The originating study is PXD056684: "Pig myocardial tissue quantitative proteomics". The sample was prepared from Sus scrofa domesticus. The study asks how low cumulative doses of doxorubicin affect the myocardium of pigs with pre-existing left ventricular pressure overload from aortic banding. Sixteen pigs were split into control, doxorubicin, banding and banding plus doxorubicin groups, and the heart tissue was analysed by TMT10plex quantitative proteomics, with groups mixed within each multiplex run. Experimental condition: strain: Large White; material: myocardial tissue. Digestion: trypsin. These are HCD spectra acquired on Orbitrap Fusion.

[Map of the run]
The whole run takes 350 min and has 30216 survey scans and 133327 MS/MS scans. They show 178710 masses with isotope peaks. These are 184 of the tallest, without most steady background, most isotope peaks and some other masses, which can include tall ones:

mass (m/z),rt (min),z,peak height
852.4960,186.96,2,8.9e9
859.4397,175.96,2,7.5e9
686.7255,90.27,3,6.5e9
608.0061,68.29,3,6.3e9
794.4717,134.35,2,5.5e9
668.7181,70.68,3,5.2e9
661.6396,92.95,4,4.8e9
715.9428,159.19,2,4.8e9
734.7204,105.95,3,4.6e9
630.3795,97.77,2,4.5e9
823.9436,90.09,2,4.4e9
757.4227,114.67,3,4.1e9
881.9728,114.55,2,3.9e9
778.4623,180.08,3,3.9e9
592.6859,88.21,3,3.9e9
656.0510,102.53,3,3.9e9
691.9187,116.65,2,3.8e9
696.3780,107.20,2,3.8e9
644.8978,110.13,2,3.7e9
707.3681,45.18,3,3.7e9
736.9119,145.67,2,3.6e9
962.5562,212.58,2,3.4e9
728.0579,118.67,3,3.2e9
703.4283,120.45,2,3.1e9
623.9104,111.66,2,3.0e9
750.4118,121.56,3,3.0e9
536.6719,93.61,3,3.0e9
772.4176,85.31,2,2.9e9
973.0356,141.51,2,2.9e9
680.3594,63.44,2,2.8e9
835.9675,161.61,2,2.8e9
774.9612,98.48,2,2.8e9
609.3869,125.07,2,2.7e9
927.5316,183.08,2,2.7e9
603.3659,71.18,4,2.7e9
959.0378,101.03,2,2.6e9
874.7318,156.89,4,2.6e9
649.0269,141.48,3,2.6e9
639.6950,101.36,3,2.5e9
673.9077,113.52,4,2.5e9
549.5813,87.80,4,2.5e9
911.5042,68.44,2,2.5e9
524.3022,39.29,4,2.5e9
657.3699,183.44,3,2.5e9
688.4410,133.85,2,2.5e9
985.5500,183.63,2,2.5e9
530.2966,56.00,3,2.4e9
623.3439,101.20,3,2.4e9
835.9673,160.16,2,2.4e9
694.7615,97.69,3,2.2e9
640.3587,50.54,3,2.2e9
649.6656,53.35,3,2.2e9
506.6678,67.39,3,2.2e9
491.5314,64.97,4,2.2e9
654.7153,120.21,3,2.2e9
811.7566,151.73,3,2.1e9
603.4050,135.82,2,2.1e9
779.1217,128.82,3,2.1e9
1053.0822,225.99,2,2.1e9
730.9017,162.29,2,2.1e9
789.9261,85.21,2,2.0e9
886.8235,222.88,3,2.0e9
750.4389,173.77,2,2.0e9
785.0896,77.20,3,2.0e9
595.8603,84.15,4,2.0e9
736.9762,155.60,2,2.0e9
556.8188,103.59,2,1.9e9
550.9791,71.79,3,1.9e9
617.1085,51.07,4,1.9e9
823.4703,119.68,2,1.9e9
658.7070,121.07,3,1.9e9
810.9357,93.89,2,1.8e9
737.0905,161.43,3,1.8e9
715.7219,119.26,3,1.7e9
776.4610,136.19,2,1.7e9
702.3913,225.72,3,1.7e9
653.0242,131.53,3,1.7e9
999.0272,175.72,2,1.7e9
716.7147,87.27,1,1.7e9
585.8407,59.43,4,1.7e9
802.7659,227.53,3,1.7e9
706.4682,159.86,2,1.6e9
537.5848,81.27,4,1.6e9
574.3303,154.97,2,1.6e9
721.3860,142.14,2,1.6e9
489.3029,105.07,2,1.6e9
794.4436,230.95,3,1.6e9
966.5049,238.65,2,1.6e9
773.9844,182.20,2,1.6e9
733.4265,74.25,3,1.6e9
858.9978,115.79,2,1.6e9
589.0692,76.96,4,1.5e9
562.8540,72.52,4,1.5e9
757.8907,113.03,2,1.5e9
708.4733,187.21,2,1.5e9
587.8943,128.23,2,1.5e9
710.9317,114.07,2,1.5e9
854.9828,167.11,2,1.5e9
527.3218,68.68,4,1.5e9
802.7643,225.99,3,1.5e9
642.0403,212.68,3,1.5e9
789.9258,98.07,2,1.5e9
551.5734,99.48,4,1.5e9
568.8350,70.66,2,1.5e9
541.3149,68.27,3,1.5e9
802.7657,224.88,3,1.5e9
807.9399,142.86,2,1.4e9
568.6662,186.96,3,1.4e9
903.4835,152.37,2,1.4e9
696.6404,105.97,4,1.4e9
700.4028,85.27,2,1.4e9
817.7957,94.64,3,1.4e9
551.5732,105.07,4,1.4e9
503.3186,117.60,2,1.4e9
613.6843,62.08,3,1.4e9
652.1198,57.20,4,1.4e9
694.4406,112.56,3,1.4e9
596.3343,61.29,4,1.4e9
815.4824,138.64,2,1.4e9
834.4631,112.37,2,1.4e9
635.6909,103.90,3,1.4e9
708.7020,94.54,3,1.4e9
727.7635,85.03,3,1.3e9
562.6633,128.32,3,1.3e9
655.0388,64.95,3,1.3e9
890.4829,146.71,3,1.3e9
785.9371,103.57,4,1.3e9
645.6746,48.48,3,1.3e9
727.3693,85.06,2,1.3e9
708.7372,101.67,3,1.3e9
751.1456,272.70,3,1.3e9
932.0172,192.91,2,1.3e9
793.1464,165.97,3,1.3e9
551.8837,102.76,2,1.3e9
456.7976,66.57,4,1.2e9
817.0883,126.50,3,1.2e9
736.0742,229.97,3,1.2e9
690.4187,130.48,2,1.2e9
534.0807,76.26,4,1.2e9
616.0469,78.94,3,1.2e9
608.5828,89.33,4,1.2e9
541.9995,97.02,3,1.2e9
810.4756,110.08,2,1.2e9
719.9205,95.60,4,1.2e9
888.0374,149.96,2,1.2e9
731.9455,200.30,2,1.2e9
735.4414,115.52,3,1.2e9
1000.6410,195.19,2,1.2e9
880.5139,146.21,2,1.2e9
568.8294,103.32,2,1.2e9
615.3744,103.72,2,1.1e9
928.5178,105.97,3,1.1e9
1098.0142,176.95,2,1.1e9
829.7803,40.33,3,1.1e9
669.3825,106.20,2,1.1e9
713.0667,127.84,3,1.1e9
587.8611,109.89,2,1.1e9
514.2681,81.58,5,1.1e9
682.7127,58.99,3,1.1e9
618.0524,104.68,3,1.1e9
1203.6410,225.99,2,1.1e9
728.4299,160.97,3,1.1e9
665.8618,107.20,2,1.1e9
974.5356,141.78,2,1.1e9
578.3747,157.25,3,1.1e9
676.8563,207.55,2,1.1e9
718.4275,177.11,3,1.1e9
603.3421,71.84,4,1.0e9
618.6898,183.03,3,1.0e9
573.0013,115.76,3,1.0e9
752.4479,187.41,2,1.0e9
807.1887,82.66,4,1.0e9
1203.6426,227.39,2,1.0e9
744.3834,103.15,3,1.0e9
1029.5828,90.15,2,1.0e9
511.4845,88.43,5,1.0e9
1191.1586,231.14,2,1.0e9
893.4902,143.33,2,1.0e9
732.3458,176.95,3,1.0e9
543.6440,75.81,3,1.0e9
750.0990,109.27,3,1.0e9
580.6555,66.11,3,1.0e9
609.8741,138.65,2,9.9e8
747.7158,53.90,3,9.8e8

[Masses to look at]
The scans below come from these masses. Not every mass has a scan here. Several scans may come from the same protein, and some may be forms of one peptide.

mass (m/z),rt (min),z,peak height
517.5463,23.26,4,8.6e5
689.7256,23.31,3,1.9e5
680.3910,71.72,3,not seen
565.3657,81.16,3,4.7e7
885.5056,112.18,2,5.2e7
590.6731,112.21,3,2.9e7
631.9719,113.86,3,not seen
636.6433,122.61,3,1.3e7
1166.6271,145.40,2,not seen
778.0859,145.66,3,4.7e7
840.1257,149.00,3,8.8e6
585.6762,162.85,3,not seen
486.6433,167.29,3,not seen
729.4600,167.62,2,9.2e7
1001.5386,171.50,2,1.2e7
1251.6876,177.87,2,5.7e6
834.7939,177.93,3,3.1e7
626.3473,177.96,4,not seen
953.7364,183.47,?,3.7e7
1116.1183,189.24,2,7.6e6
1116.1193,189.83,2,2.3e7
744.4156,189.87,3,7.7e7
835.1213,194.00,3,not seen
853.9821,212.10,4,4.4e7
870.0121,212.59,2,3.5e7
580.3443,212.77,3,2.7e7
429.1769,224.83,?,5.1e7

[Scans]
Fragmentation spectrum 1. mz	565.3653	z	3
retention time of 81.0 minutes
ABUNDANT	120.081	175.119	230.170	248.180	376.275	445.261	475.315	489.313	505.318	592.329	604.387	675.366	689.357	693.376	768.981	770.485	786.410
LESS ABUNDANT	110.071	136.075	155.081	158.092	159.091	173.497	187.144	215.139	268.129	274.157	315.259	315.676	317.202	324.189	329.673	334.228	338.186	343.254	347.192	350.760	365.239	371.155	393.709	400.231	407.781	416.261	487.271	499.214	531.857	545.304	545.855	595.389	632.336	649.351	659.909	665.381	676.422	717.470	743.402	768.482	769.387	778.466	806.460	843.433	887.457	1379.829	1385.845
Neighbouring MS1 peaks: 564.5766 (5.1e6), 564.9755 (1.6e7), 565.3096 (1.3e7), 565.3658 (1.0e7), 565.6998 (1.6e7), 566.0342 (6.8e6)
Hits:
#1 (tmt)-IK(tmt)NYIVEK(tmt), 99%
Annotated peaks: 136.075 [imm Y], 230.170 [whole tag], 315.259 [a1], 343.254 [b1], 350.760 [b2++], 376.275 [y1], 407.781 [b3++], 489.313 [b4++], 505.318 [y2], 545.855 [b5++], 595.389 [b6++], 604.387 [y3], 659.909 [b7++], 676.422 [y7++], 717.470 [y4]
Apparently also in the isolation window: (tmt)-SQFTITPGSEQIR, 3+, precursor 564.98. Ions: 175.119 [y1], 416.261 [y3], 445.261 [b2], 545.304 [y4], 592.329 [b3], 632.336 [y5], 689.357 [y6], 693.376 [b4], 786.410 [y7], 806.460 [b5], 887.457 [y8]

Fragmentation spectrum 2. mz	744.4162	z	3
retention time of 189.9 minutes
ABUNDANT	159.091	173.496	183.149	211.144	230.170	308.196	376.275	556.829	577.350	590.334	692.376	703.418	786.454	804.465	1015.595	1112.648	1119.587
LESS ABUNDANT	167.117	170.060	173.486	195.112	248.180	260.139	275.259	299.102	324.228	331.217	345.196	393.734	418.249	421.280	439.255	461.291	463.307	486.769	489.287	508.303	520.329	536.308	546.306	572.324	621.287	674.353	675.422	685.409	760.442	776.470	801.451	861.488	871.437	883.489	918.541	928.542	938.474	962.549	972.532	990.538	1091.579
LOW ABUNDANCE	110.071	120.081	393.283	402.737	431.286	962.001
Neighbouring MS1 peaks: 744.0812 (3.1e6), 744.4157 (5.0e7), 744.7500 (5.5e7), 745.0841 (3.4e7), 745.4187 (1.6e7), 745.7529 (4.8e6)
Hits:
#1 (tmt)-TSATLTWEPPLLDGGSK(tmt), 99%
Annotated peaks: 159.091 [imm W], 167.117 [int PP-CO], 183.149 [int PL-CO], 195.112 [int PP], 211.144 [int PL], 230.170 [whole tag], 308.196 [int PPL], 324.228 [int PLL], 331.217 [b1], 376.275 [y1], 418.249 [b2], 421.280 [int PPLL], 439.255 [int PLLD], 461.291 [a3], 463.307 [y2], 489.287 [b3], 508.303 [y8++], 520.329 [y3], 536.308 [int PPLLD], 556.829 [y9++], 572.324 [b4-H2O], 577.350 [y4], 590.334 [b4], 675.422 [a5], 685.409 [b5-H2O], 692.376 [y5], 703.418 [b5], 776.470 [a6], 786.454 [b6-H2O], 804.465 [b6], 918.541 [y7], 962.549 [a7], 972.532 [b7-H2O], 990.538 [b7], 1015.595 [y8], 1112.648 [y9], 1119.587 [b8]

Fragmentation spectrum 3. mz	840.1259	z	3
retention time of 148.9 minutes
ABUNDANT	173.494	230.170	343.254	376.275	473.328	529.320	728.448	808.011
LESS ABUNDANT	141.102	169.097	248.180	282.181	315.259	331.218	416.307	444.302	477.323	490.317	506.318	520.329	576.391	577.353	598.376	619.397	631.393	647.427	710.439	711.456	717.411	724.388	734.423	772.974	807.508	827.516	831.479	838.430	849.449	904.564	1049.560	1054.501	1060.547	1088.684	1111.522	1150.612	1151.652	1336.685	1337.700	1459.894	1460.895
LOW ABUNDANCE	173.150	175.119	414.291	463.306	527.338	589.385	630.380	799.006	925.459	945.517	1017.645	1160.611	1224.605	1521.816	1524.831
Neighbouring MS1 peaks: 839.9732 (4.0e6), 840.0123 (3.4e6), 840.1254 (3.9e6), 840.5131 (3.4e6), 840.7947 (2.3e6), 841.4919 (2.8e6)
Hits:
#1 (tmt)-IYAM(ox)NSEGIGEPALVPGTPK(tmt), 99%
Annotated peaks: 230.170 [whole tag], 282.181 [int PAL], 315.259 [a1], 343.254 [b1], 376.275 [y1], 473.328 [y2], 506.318 [b2], 577.353 [b3], 631.393 [y4], 710.439 [y5-H2O], 724.388 [b4], 728.448 [y5], 827.516 [y6], 838.430 [b5], 925.459 [b6], 1054.501 [b7], 1111.522 [b8], 1160.611 [b9-CH4SO], 1224.605 [b9]
Apparently also in the isolation window: (tmt)-IWTSIDDVGSK(tmt), 2+, precursor 839.97. Ions: 463.306 [y2], 520.329 [y3], 619.397 [y4], 630.380 [b3], 717.411 [b4], 734.423 [y5], 849.449 [y6], 945.517 [b6], 1049.560 [y8], 1060.547 [b7], 1150.612 [y9], 1336.685 [y10]

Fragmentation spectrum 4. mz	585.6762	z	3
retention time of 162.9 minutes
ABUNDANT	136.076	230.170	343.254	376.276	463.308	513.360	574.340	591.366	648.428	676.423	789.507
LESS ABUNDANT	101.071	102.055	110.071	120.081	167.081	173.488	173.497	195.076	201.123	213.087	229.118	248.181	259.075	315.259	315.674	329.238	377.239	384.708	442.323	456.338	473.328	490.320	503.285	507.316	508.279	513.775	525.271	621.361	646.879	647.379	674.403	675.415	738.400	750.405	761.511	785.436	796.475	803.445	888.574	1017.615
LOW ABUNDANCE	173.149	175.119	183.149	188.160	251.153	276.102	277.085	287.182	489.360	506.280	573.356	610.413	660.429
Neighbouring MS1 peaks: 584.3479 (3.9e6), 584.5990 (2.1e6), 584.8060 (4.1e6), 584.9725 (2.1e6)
Hits:
#1 (tmt)-ILGYIVEM(ox)QSK(tmt), 99%
Annotated peaks: 101.071 [imm Q], 102.055 [imm E], 136.076 [imm Y], 201.123 [int VE-CO], 229.118 [int VE], 230.170 [whole tag], 259.075 [int EM(ox)-H2O], 276.102 [int M(ox)Q], 277.085 [int EM(ox)], 287.182 [y3-H2O++], 315.259 [a1], 343.254 [b1], 376.276 [y1], 456.338 [b2], 463.308 [y2], 513.360 [b3], 573.356 [y3-H2O], 574.340 [y3-NH3], 591.366 [y3], 648.428 [a4], 674.403 [y4-CH4SO], 676.423 [b4], 738.400 [y4], 761.511 [a5], 789.507 [b5], 803.445 [y5-CH4SO], 888.574 [b6], 1017.615 [b7]

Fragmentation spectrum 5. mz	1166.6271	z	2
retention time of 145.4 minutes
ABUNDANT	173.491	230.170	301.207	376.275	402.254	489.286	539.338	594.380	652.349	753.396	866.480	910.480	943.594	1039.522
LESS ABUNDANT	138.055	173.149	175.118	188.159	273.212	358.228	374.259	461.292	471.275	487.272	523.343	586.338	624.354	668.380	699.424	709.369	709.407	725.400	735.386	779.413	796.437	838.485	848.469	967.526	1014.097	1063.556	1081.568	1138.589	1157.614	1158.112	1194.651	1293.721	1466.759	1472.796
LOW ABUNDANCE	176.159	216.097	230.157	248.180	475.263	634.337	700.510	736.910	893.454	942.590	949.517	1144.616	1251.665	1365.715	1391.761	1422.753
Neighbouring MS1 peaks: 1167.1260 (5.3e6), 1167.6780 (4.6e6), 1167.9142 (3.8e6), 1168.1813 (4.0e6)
Hits:
#1 (tmt)-ATSYTITNLVENQEYK(tmt), 99%
Annotated peaks: 216.097 [int TN], 230.170 [whole tag], 273.212 [a1], 301.207 [b1], 374.259 [a2], 376.275 [y1], 402.254 [b2], 461.292 [a3], 471.275 [b3-H2O], 489.286 [b3], 539.338 [y2], 624.354 [a4], 634.337 [b4-H2O], 652.349 [b4], 668.380 [y3], 725.400 [a5], 735.386 [b5-H2O], 753.396 [b5], 779.413 [y4-NH3], 796.437 [y4], 838.485 [a6], 848.469 [b6-H2O], 866.480 [b6], 893.454 [y5-NH3], 910.480 [y5], 949.517 [b7-H2O], 967.526 [b7], 1039.522 [y6], 1063.556 [b8-H2O], 1081.568 [b8], 1138.589 [y7], 1157.614 [parent-H2O++], 1158.112 [parent-NH3++], 1194.651 [b9], 1251.665 [y8], 1293.721 [b10], 1365.715 [y9], 1422.753 [b11], 1466.759 [y10]

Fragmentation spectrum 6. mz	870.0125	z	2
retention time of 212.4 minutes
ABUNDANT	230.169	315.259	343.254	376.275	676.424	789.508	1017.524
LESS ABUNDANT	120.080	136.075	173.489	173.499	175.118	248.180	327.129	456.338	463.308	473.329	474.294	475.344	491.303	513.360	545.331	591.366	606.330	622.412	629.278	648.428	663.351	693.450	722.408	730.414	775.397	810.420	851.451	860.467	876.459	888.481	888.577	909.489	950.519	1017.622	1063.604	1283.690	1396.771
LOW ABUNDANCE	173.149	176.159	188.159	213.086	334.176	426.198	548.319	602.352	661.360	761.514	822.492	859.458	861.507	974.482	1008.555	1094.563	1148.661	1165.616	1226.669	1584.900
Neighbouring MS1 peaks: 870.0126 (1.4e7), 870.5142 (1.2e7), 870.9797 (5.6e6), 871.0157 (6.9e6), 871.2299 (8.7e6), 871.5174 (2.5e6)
Relative to scan 4, the neutral mass is about 16.00 Da lighter. Shared peaks include scan 4's b3, b4, b5, b6, b7, y1, y2 and y3. Shifted by that mass: scan 4's y4 to 722.408.
Hits:
#1 (tmt)-ILGYIVEMQSK(tmt), 99%
Annotated peaks: 136.075 [imm Y], 230.169 [whole tag], 315.259 [a1], 334.176 [int LGY], 343.254 [b1], 376.275 [y1], 456.338 [b2], 463.308 [y2], 513.360 [b3], 591.366 [y3], 648.428 [a4], 676.424 [b4], 722.408 [y4], 761.514 [a5], 789.508 [b5], 851.451 [y5], 861.507 [parent-NH3++], 888.577 [b6], 950.519 [y6], 1017.622 [b7], 1063.604 [y7], 1148.661 [b8], 1226.669 [y8], 1283.690 [y9], 1396.771 [y10]

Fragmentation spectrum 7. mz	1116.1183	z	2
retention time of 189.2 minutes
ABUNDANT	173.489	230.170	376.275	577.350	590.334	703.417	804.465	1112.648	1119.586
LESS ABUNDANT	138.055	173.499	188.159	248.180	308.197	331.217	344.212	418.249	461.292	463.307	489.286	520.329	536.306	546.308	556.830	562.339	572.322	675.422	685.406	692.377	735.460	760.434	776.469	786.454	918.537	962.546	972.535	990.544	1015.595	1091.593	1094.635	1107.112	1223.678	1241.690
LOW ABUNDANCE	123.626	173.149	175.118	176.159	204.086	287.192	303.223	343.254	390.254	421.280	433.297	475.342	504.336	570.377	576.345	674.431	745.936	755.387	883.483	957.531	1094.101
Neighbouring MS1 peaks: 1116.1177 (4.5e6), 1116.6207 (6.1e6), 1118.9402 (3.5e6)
The same neutral mass as scan 2, in a different charge state. The peaks in common include scan 2's y2, y3, y4, y5, y7, y8, y9 and y9++.
Hits:
#1 (tmt)-TSATLTWEPPLLDGGSK(tmt), 99%
Annotated peaks: 230.170 [whole tag], 303.223 [a1], 308.197 [int PPL], 331.217 [b1], 376.275 [y1], 390.254 [a2], 418.249 [b2], 421.280 [int PPLL], 461.292 [a3], 463.307 [y2], 489.286 [b3], 520.329 [y3], 536.306 [int PPLLD], 556.830 [y9++], 562.339 [a4], 572.322 [b4-H2O], 577.350 [y4], 590.334 [b4], 675.422 [a5], 685.406 [b5-H2O], 692.377 [y5], 703.417 [b5], 776.469 [a6], 786.454 [b6-H2O], 804.465 [b6], 918.537 [y7], 962.546 [a7], 972.535 [b7-H2O], 990.544 [b7], 1015.595 [y8], 1091.593 [a8], 1094.635 [y9-H2O], 1107.112 [parent-H2O++], 1112.648 [y9], 1119.586 [b8], 1223.678 [y10-H2O], 1241.690 [y10]

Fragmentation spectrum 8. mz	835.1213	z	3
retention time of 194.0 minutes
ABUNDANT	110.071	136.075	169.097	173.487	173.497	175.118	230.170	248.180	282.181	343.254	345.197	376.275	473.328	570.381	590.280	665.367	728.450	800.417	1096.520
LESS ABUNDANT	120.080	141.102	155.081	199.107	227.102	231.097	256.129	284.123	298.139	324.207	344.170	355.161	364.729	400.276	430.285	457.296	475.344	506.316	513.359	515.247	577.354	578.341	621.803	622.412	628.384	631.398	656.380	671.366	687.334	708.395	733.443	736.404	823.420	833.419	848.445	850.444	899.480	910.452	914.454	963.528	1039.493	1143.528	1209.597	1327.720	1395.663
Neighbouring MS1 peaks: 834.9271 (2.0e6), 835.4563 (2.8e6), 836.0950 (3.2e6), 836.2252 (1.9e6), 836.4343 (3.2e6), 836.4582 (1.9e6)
Compared with scan 3, this peptide measures about 15.01 Da lighter. Recurring here: that scan's b1, b2, b3, y1, y2, y4 and y5. Shifted by that mass: that scan's b5 to 823.420, b6 to 910.452, b7 to 1039.493, b8 to 1096.520, b9 to 1209.597.
Hits:
#1 (tmt)-IYAMN(deam)SEGIGEPALVPGTPK(tmt), 99%
Annotated peaks: 136.075 [imm Y], 230.170 [whole tag], 256.129 [int PGT], 282.181 [int PAL], 284.123 [int GEP], 298.139 [int EPA], 343.254 [b1], 355.161 [int GEPA], 364.729 [y5++], 376.275 [y1], 473.328 [y2], 506.316 [b2], 577.354 [b3], 631.398 [y4], 708.395 [b4], 728.450 [y5], 823.420 [b5], 910.452 [b6], 1039.493 [b7], 1096.520 [b8], 1209.597 [b9], 1395.663 [b11]

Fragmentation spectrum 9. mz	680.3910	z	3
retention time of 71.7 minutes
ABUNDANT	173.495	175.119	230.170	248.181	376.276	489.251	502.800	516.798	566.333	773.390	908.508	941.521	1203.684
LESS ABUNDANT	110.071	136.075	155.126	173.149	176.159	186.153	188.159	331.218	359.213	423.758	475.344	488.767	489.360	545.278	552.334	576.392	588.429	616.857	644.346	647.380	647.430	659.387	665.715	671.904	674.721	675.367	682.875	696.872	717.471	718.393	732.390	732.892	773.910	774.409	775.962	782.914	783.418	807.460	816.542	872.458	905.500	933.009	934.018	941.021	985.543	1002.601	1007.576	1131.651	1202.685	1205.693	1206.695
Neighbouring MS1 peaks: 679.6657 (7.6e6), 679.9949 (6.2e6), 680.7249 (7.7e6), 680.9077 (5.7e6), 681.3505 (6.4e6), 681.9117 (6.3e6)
Hits:
#1 (tmt)-GSDK(tmt)WVTC(cam)ATVK(tmt), 99%
Annotated peaks: 230.170 [whole tag], 376.276 [y1], 423.758 [b4++], 475.344 [y2], 489.251 [b3], 516.798 [b5++], 566.333 [b6++], 576.392 [y3], 616.857 [b7++], 647.430 [y4], 674.721 [parent-NH3+++], 696.872 [b8++], 732.390 [b9++], 732.892 [b9++ isotope], 773.910 [b10-H2O++], 774.409 [b10-H2O++ isotope], 775.962 [y9++], 782.914 [b10++], 783.418 [b10++ isotope], 807.460 [y5], 908.508 [y6], 1007.576 [y7], 1131.651 [b6]
Apparently also in the isolation window: (tmt)-EGEVEVLK(tmt), 2+, precursor 680.91. Ions: 489.360 [y2], 545.278 [b3], 588.429 [y3], 644.346 [b4], 717.471 [y4], 773.390 [b5], 816.542 [y5], 872.458 [b6], 985.543 [b7], 1002.601 [y7]

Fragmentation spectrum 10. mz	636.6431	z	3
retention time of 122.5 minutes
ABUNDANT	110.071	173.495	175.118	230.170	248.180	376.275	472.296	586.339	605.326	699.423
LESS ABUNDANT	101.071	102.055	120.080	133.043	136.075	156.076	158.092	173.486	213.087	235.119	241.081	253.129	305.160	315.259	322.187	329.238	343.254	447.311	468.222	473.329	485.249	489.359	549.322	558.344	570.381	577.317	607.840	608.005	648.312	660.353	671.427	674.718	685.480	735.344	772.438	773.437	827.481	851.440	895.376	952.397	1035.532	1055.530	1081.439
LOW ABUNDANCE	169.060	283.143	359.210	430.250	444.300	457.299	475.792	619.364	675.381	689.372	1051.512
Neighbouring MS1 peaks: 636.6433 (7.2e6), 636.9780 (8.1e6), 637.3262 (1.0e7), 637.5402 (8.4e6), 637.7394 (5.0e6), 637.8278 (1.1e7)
Hits: not identified

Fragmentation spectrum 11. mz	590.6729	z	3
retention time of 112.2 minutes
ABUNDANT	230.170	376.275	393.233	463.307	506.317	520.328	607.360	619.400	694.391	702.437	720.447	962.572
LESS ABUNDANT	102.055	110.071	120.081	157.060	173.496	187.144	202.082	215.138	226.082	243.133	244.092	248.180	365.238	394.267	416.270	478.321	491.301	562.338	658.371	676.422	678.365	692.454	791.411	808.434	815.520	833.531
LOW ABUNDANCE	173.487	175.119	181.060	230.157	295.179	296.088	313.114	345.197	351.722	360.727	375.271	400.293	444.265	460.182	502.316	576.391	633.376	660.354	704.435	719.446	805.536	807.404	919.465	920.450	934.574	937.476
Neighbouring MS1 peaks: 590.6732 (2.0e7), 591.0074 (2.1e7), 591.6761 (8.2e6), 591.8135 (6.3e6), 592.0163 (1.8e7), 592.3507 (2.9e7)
Hits:
#1 (tmt)-YILTIENSSGSK(tmt), 99%
Annotated peaks: 102.055 [imm E], 187.144 [int LT-CO], 202.082 [int NS], 215.138 [int LT], 226.082 [int EN-H2O], 230.170 [whole tag], 243.133 [int IE], 244.092 [int EN], 295.179 [y4-H2O++], 365.238 [a1], 376.275 [y1], 393.233 [b1], 463.307 [y2], 478.321 [a2], 502.316 [y3-H2O], 506.317 [b2], 520.328 [y3], 607.360 [y4], 619.400 [b3], 692.454 [a4], 694.391 [y5], 702.437 [b4-H2O], 720.447 [b4], 791.411 [y6-NH3], 805.536 [a5], 808.434 [y6], 815.520 [b5-H2O], 833.531 [b5], 919.465 [y7-H2O], 920.450 [y7-NH3], 934.574 [a6], 937.476 [y7], 962.572 [b6]

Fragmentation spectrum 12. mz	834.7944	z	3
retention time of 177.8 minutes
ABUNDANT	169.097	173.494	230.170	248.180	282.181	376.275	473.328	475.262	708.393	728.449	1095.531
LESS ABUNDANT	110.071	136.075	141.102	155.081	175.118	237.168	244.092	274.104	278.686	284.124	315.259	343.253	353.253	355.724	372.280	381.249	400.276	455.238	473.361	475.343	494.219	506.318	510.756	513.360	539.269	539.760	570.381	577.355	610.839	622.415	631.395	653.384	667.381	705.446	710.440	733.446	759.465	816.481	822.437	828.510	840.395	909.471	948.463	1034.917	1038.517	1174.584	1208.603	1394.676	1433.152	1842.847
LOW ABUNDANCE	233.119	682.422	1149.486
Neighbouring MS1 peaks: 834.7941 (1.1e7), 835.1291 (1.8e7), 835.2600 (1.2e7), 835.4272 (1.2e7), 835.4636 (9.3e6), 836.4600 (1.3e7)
Against scan 8, the neutral mass is about 0.98 Da lighter. The peaks in common include that scan's b1, b2, b3, b4, y1, y2, y4 and y5. Moved by the same mass: that scan's b5 to 822.437, b6 to 909.471, b7 to 1038.517, b8 to 1095.531, b9 to 1208.603.
Hits:
#1 (tmt)-IYAMNSEGIGEPALVPGTPK(tmt), 99%
Annotated peaks: 136.075 [imm Y], 141.102 [int PA-CO], 155.081 [int PG], 169.097 [int PA], 230.170 [whole tag], 237.168 [y2++], 274.104 [int SEG], 278.686 [y3-H2O++], 282.181 [int PAL], 284.124 [int GEP], 315.259 [a1], 343.253 [b1], 355.724 [y5-H2O++], 376.275 [y1], 381.249 [int PALV], 473.328 [y2], 506.318 [b2], 577.355 [b3], 631.395 [y4], 708.393 [b4], 710.440 [y5-H2O], 728.449 [y5], 822.437 [b5], 909.471 [b6], 1038.517 [b7], 1095.531 [b8], 1208.603 [b9], 1394.676 [b11]

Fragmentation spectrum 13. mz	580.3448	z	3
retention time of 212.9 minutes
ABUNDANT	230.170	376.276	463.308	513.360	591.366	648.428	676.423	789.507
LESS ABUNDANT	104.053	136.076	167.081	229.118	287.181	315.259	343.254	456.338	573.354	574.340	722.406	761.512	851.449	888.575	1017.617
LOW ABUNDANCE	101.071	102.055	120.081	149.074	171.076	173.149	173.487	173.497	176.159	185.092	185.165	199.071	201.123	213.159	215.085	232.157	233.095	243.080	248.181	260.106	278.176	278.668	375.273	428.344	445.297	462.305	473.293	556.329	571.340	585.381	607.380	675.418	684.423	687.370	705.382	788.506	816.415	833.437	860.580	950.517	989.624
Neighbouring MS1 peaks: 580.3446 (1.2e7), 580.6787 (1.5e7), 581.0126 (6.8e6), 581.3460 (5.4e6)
Same neutral mass as scan 6, in a different charge state and at about the same time. Shared peaks include scan 6's b6, b7, y1, y2, y3, y4, y5 and y6.
Hits:
#1 (tmt)-ILGYIVEMQSK(tmt), 99%
Annotated peaks: 101.071 [imm Q], 102.055 [imm E], 104.053 [imm M], 136.076 [imm Y], 185.165 [int IV-CO], 201.123 [int VE-CO], 213.159 [int IV], 229.118 [int VE], 230.170 [whole tag], 232.157 [y2++], 260.106 [int MQ], 287.181 [y3-H2O++], 315.259 [a1], 343.254 [b1], 376.276 [y1], 428.344 [a2], 445.297 [y2-H2O], 456.338 [b2], 463.308 [y2], 513.360 [b3], 573.354 [y3-H2O], 574.340 [parent-H2O+++], 591.366 [y3], 648.428 [a4], 676.423 [b4], 705.382 [y4-NH3], 722.406 [y4], 761.512 [a5], 789.507 [b5], 833.437 [y5-H2O], 851.449 [y5], 860.580 [a6], 888.575 [b6], 950.517 [y6], 989.624 [a7], 1017.617 [b7]

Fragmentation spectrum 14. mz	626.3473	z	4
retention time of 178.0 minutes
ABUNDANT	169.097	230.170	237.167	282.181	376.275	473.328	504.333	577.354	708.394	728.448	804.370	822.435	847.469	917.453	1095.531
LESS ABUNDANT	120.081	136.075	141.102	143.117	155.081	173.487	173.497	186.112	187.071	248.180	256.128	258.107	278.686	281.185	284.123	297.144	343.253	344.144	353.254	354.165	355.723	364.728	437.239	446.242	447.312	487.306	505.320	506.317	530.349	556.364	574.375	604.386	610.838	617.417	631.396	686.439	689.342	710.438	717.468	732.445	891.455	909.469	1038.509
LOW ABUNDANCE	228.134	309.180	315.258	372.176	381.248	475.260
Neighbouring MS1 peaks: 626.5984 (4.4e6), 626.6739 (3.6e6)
The same neutral mass as scan 12, at another charge and at about the same time. Shared peaks include that scan's b6, b7, b8, y1, y2, y2++, y4 and y5.
Hits:
#1 (tmt)-IYAMNSEGIGEPALVPGTPK(tmt), 99%
Annotated peaks: 136.075 [imm Y], 141.102 [int PA-CO], 155.081 [int PG], 169.097 [int PA], 187.071 [int EG], 228.134 [int GIG], 230.170 [whole tag], 237.167 [y2++], 256.128 [int PGT], 278.686 [y3-H2O++], 282.181 [int PAL], 284.123 [int GEP], 315.258 [a1], 343.253 [b1], 355.723 [y5-H2O++], 364.728 [y5++], 376.275 [y1], 381.248 [int PALV], 473.328 [y2], 506.317 [b2], 556.364 [y3-H2O], 574.375 [y3], 577.354 [b3], 631.396 [y4], 708.394 [b4], 710.438 [y5-H2O], 728.448 [y5], 822.435 [b5], 891.455 [b6-H2O], 909.469 [b6], 1038.509 [b7], 1095.531 [b8]

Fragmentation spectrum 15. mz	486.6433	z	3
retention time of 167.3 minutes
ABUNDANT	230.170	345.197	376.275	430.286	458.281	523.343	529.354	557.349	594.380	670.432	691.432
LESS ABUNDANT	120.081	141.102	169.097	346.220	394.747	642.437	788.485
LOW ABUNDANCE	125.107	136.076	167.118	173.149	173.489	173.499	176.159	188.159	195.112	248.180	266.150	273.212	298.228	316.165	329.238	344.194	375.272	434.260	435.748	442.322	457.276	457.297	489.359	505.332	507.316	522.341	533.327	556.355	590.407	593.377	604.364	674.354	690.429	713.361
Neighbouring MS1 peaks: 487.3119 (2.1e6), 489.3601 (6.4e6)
Hits:
#1 (tmt)-DLVIPPAFK(tmt), 99%
Annotated peaks: 120.081 [imm F], 141.102 [int PA-CO], 167.118 [int PP-CO], 169.097 [int PA], 195.112 [int PP], 230.170 [whole tag], 266.150 [int PPA], 316.165 [int PAF], 345.197 [b1], 346.220 [y4++], 376.275 [y1], 394.747 [y5++], 430.286 [a2], 458.281 [b2], 505.332 [y2-H2O], 523.343 [y2], 529.354 [a3], 557.349 [b3], 594.380 [y3], 642.437 [a4], 670.432 [b4], 691.432 [y4], 788.485 [y5]

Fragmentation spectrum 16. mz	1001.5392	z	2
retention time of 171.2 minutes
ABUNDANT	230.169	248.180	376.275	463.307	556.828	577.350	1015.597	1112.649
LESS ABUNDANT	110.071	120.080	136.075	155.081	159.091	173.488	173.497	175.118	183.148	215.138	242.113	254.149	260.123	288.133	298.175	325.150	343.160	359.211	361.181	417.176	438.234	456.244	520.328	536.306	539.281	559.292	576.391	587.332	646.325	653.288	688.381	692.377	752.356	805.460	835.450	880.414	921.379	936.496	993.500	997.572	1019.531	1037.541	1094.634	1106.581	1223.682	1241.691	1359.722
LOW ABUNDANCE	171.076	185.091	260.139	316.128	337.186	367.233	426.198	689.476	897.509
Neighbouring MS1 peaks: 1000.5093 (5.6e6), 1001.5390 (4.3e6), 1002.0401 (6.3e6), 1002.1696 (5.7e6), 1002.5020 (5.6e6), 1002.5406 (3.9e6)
Compared with scan 7, this peptide measures about 229.16 Da lighter. Shared peaks include scan 7's y2, y3, y4, y5, y8, y9, y9++ and y10. Moved by the same mass: scan 7's b3 to 260.123.
Hits:
#1 TSATLTWEPPLLDGGSK(tmt), 99%
Annotated peaks: 159.091 [imm W], 171.076 [b2-H2O], 215.138 [int TL], 230.169 [whole tag], 242.113 [b3-H2O], 260.123 [b3], 260.139 [int TW-CO], 288.133 [int TW], 316.128 [int WE], 343.160 [b4-H2O], 376.275 [y1], 417.176 [int TWE], 456.244 [b5-H2O], 463.307 [y2], 520.328 [y3], 536.306 [int PPLLD], 556.828 [y9++], 577.350 [y4], 692.377 [y5], 805.460 [y6], 1015.597 [y8], 1094.634 [y9-H2O], 1112.649 [y9], 1223.682 [y10-H2O], 1241.691 [y10]

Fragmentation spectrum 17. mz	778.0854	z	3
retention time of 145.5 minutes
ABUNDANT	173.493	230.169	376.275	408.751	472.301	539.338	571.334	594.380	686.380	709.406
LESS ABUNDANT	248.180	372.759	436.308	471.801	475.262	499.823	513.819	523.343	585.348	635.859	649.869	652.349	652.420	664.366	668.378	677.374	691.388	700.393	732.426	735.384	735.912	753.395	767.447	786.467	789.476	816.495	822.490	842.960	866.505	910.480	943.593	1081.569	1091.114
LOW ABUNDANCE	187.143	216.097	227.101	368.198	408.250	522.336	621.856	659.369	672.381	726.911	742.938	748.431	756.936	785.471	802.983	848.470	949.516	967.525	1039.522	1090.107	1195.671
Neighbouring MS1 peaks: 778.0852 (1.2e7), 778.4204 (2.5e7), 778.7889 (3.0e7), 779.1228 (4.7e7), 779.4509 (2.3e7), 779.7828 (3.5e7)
The same neutral mass as scan 5, in a different charge state and at about the same time. Shared peaks include that scan's b5, b7, b8, y1, y2, y3, y5 and y6.
Hits:
#1 (tmt)-ATSYTITNLVENQEYK(tmt), 99%
Annotated peaks: 230.169 [whole tag], 376.275 [y1], 539.338 [y2], 652.349 [b4], 668.378 [y3], 735.384 [b5-H2O], 753.395 [b5], 848.470 [b6-H2O], 910.480 [y5], 949.516 [b7-H2O], 967.525 [b7], 1039.522 [y6], 1081.569 [b8]

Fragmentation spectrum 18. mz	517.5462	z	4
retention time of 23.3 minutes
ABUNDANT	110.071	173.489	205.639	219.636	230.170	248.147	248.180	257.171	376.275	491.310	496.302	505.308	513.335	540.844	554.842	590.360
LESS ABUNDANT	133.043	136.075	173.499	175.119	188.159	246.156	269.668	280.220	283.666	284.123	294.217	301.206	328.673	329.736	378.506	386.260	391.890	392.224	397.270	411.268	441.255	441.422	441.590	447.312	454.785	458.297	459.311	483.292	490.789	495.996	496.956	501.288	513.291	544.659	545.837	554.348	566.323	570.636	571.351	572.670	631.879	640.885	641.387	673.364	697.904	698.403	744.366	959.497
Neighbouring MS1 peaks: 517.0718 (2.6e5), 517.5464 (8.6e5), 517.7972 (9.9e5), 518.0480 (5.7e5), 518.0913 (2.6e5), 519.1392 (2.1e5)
Hits:
#1 (tmt)-K(tmt)AYSTVATNC(cam)HK(tmt), 99%
Annotated peaks: 110.071 [imm H], 133.043 [imm C(cam)], 136.075 [imm Y], 230.170 [whole tag], 257.171 [y2++], 294.217 [b1++], 328.673 [y3-NH3++], 329.736 [b2++], 376.275 [y1], 411.268 [b3++], 454.785 [b4++], 505.308 [b5++], 513.291 [parent-NH3++++], 513.335 [y2], 545.837 [b6-H2O++], 554.842 [b6++], 590.360 [b7++], 631.879 [b8-H2O++], 640.885 [b8++], 641.387 [b8++ isotope], 673.364 [y3], 697.904 [b9++], 959.497 [y6]

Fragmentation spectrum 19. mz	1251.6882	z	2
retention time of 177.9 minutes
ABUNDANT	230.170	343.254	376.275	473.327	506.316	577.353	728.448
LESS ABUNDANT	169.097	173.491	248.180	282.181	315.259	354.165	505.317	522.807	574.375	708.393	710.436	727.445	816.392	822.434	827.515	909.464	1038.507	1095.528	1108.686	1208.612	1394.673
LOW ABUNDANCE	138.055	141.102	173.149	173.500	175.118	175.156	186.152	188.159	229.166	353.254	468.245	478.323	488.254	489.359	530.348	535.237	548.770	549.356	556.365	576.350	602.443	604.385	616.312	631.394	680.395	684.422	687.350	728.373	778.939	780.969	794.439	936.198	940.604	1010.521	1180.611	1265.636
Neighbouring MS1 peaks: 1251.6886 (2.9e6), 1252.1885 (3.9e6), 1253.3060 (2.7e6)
The same neutral mass as scan 12, in a different charge state and at about the same time. Recurring here: scan 12's b7, b8, b9, b11, y1, y2, y4 and y5.
Hits:
#1 (tmt)-IYAMNSEGIGEPALVPGTPK(tmt), 99%
Annotated peaks: 141.102 [int PA-CO], 169.097 [int PA], 230.170 [whole tag], 282.181 [int PAL], 315.259 [a1], 343.254 [b1], 376.275 [y1], 473.327 [y2], 478.323 [a2], 506.316 [b2], 549.356 [a3], 556.365 [y3-H2O], 574.375 [y3], 577.353 [b3], 631.394 [y4], 680.395 [a4], 708.393 [b4], 710.436 [y5-H2O], 728.448 [y5], 794.439 [a5], 822.434 [b5], 827.515 [y6], 909.464 [b6], 940.604 [y7], 1010.521 [a7], 1038.507 [b7], 1095.528 [b8], 1108.686 [y9], 1180.611 [a9], 1208.612 [b9], 1265.636 [b10], 1394.673 [b11]

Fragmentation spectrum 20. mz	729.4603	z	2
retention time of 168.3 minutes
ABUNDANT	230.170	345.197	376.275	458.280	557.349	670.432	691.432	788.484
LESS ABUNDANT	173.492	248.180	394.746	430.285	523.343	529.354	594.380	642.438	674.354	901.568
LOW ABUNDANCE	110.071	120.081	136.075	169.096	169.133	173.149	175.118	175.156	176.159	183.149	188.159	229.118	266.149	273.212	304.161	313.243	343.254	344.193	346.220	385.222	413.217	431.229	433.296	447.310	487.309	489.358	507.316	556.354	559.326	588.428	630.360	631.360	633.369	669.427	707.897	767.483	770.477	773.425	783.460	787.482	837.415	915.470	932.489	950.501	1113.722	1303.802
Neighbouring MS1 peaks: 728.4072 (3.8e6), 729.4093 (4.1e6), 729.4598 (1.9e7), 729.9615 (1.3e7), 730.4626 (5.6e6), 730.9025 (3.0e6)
The same neutral mass as scan 15, in a different charge state. Shared peaks include that scan's b4, y1, y2, y3, y4, y4++, y5 and y5++.
Hits:
#1 (tmt)-DLVIPPAFK(tmt), 99%
Annotated peaks: 120.081 [imm F], 169.096 [int PA], 230.170 [whole tag], 266.149 [int PPA], 345.197 [b1], 346.220 [y4++], 376.275 [y1], 394.746 [y5++], 413.217 [int PPAF], 430.285 [a2], 458.280 [b2], 523.343 [y2], 529.354 [a3], 557.349 [b3], 594.380 [y3], 642.438 [a4], 670.432 [b4], 691.432 [y4], 767.483 [b5], 788.484 [y5], 901.568 [y6], 1113.722 [y8]

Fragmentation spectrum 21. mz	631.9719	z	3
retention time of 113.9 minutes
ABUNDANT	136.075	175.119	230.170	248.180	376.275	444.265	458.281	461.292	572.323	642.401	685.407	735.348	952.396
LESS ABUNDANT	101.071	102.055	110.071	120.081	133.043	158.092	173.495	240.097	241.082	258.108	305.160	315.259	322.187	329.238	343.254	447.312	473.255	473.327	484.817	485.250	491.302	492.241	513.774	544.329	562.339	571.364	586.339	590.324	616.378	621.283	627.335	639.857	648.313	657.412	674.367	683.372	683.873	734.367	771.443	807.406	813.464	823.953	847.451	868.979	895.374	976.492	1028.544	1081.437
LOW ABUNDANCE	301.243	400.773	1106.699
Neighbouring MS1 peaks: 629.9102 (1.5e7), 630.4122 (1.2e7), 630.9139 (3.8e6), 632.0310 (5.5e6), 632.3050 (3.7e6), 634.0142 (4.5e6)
Hits:
#1 (tmt)-VDQLQEGC(cam)SYYFR, 99%
Annotated peaks: 101.071 [imm Q], 102.055 [imm E], 120.081 [imm F], 133.043 [imm C(cam)], 136.075 [imm Y], 158.092 [y1-NH3], 175.119 [y1], 230.170 [whole tag], 240.097 [int QE-H2O], 258.108 [int QE], 301.243 [a1], 305.160 [y2-NH3], 322.187 [y2], 329.238 [b1], 444.265 [b2], 485.250 [y3], 544.329 [a3], 572.323 [b3], 648.313 [y4], 657.412 [a4], 685.407 [b4], 735.348 [y5], 813.464 [b5], 895.374 [y6], 952.396 [y7], 1081.437 [y8]

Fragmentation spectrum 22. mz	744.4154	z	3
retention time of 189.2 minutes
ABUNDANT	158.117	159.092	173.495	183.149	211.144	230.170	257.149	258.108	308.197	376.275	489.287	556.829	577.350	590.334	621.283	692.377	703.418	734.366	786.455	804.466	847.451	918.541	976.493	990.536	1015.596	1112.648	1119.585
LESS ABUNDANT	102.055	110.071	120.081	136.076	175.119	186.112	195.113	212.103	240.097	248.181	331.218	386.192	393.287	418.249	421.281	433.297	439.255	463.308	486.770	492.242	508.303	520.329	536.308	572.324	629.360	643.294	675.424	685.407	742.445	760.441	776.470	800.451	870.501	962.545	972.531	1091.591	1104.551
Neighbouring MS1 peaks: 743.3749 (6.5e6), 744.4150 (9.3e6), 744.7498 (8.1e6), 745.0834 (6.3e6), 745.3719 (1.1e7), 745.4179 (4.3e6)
Same neutral mass as scan 7, at another charge and at about the same time. The peaks in common include scan 7's y2, y3, y4, y5, y7, y8, y9 and y9++.
Hits:
#1 (tmt)-TSATLTWEPPLLDGGSK(tmt), 99%
Annotated peaks: 102.055 [imm E], 159.092 [imm W], 183.149 [int PL-CO], 195.113 [int PP], 211.144 [int PL], 230.170 [whole tag], 308.197 [int PPL], 331.218 [b1], 376.275 [y1], 418.249 [b2], 421.281 [int PPLL], 439.255 [int PLLD], 463.308 [y2], 489.287 [b3], 508.303 [y8++], 520.329 [y3], 536.308 [int PPLLD], 556.829 [y9++], 572.324 [b4-H2O], 577.350 [y4], 590.334 [b4], 675.424 [a5], 685.407 [b5-H2O], 692.377 [y5], 703.418 [b5], 776.470 [a6], 786.455 [b6-H2O], 804.466 [b6], 918.541 [y7], 962.545 [a7], 972.531 [b7-H2O], 990.536 [b7], 1015.596 [y8], 1091.591 [a8], 1112.648 [y9], 1119.585 [b8]

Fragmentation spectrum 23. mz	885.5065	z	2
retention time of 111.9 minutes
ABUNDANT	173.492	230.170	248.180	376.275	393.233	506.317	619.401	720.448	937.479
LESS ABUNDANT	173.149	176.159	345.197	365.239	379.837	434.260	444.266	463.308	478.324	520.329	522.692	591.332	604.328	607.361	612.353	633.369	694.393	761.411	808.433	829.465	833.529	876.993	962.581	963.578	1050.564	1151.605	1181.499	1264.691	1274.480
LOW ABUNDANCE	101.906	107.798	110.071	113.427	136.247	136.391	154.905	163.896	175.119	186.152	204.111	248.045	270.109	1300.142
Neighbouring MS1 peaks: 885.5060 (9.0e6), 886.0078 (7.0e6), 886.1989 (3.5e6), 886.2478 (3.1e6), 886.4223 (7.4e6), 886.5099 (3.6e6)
The same neutral mass as scan 11, in a different charge state and at about the same time. Recurring here: scan 11's b6, y1, y2, y3, y4, y5, y6 and y7.
Hits:
#1 (tmt)-YILTIENSSGSK(tmt), 99%
Annotated peaks: 230.170 [whole tag], 365.239 [a1], 376.275 [y1], 393.233 [b1], 463.308 [y2], 478.324 [a2], 506.317 [b2], 520.329 [y3], 607.361 [y4], 619.401 [b3], 694.393 [y5], 720.448 [b4], 808.433 [y6], 833.529 [b5], 876.993 [parent-NH3++], 937.479 [y7], 962.581 [b6], 963.578 [b6 isotope], 1050.564 [y8], 1151.605 [y9], 1264.691 [y10]

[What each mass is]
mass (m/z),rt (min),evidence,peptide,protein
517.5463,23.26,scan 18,(tmt)-K(tmt)AYSTVATNC(cam)HK(tmt),Titin (A0A8D1CN76)
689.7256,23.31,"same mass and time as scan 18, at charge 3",(tmt)-K(tmt)AYSTVATNC(cam)HK(tmt),Titin (A0A8D1CN76)
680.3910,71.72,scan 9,(tmt)-GSDK(tmt)WVTC(cam)ATVK(tmt),Titin (A0A8D1CN76)
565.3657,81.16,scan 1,(tmt)-IK(tmt)NYIVEK(tmt),Titin (A0A8D1CN76)
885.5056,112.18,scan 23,(tmt)-YILTIENSSGSK(tmt),Titin (A0A8D1CN76)
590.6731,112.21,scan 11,(tmt)-YILTIENSSGSK(tmt),Titin (A0A8D1CN76)
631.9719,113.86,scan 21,(tmt)-VDQLQEGC(cam)SYYFR,Titin (A0A8D1CN76)
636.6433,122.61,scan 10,unknown,-
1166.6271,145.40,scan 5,(tmt)-ATSYTITNLVENQEYK(tmt),Titin (A0A8D1CN76)
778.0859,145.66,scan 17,(tmt)-ATSYTITNLVENQEYK(tmt),Titin (A0A8D1CN76)
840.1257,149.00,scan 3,(tmt)-IYAM(ox)NSEGIGEPALVPGTPK(tmt),Titin (A0A8D1CN76)
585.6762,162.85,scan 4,(tmt)-ILGYIVEM(ox)QSK(tmt),Titin (A0A8D1CN76)
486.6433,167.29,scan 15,(tmt)-DLVIPPAFK(tmt),Titin (A0A8D1CN76)
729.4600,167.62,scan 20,(tmt)-DLVIPPAFK(tmt),Titin (A0A8D1CN76)
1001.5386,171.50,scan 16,TSATLTWEPPLLDGGSK(tmt),Titin (A0A8D1CN76)
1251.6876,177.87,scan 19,(tmt)-IYAMNSEGIGEPALVPGTPK(tmt),Titin (A0A8D1CN76)
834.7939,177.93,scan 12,(tmt)-IYAMNSEGIGEPALVPGTPK(tmt),Titin (A0A8D1CN76)
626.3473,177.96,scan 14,(tmt)-IYAMNSEGIGEPALVPGTPK(tmt),Titin (A0A8D1CN76)
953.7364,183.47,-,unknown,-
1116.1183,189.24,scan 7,(tmt)-TSATLTWEPPLLDGGSK(tmt),Titin (A0A8D1CN76)
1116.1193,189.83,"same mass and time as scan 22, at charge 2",(tmt)-TSATLTWEPPLLDGGSK(tmt),Titin (A0A8D1CN76)
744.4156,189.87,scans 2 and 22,(tmt)-TSATLTWEPPLLDGGSK(tmt),Titin (A0A8D1CN76)
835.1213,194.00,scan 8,(tmt)-IYAMN(deam)SEGIGEPALVPGTPK(tmt),Titin (A0A8D1CN76)
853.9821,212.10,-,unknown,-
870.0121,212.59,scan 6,(tmt)-ILGYIVEMQSK(tmt),Titin (A0A8D1CN76)
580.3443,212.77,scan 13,(tmt)-ILGYIVEMQSK(tmt),Titin (A0A8D1CN76)
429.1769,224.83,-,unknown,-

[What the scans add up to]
- Scans 1, 2, 3, 4, 5, 6, 7, 8, 9, 11, 12, 13, 14, 15, 16, 17, 18, 19, 20, 21, 22 and 23: 10 peptides of Titin (A0A8D1CN76). These scans cover residues 15410-15425, 15428-15447, 15526-15537, 15563-15587, 15593-15604, 15609-15621, 15677-15699 and 15740-15748 of its 27023 residues.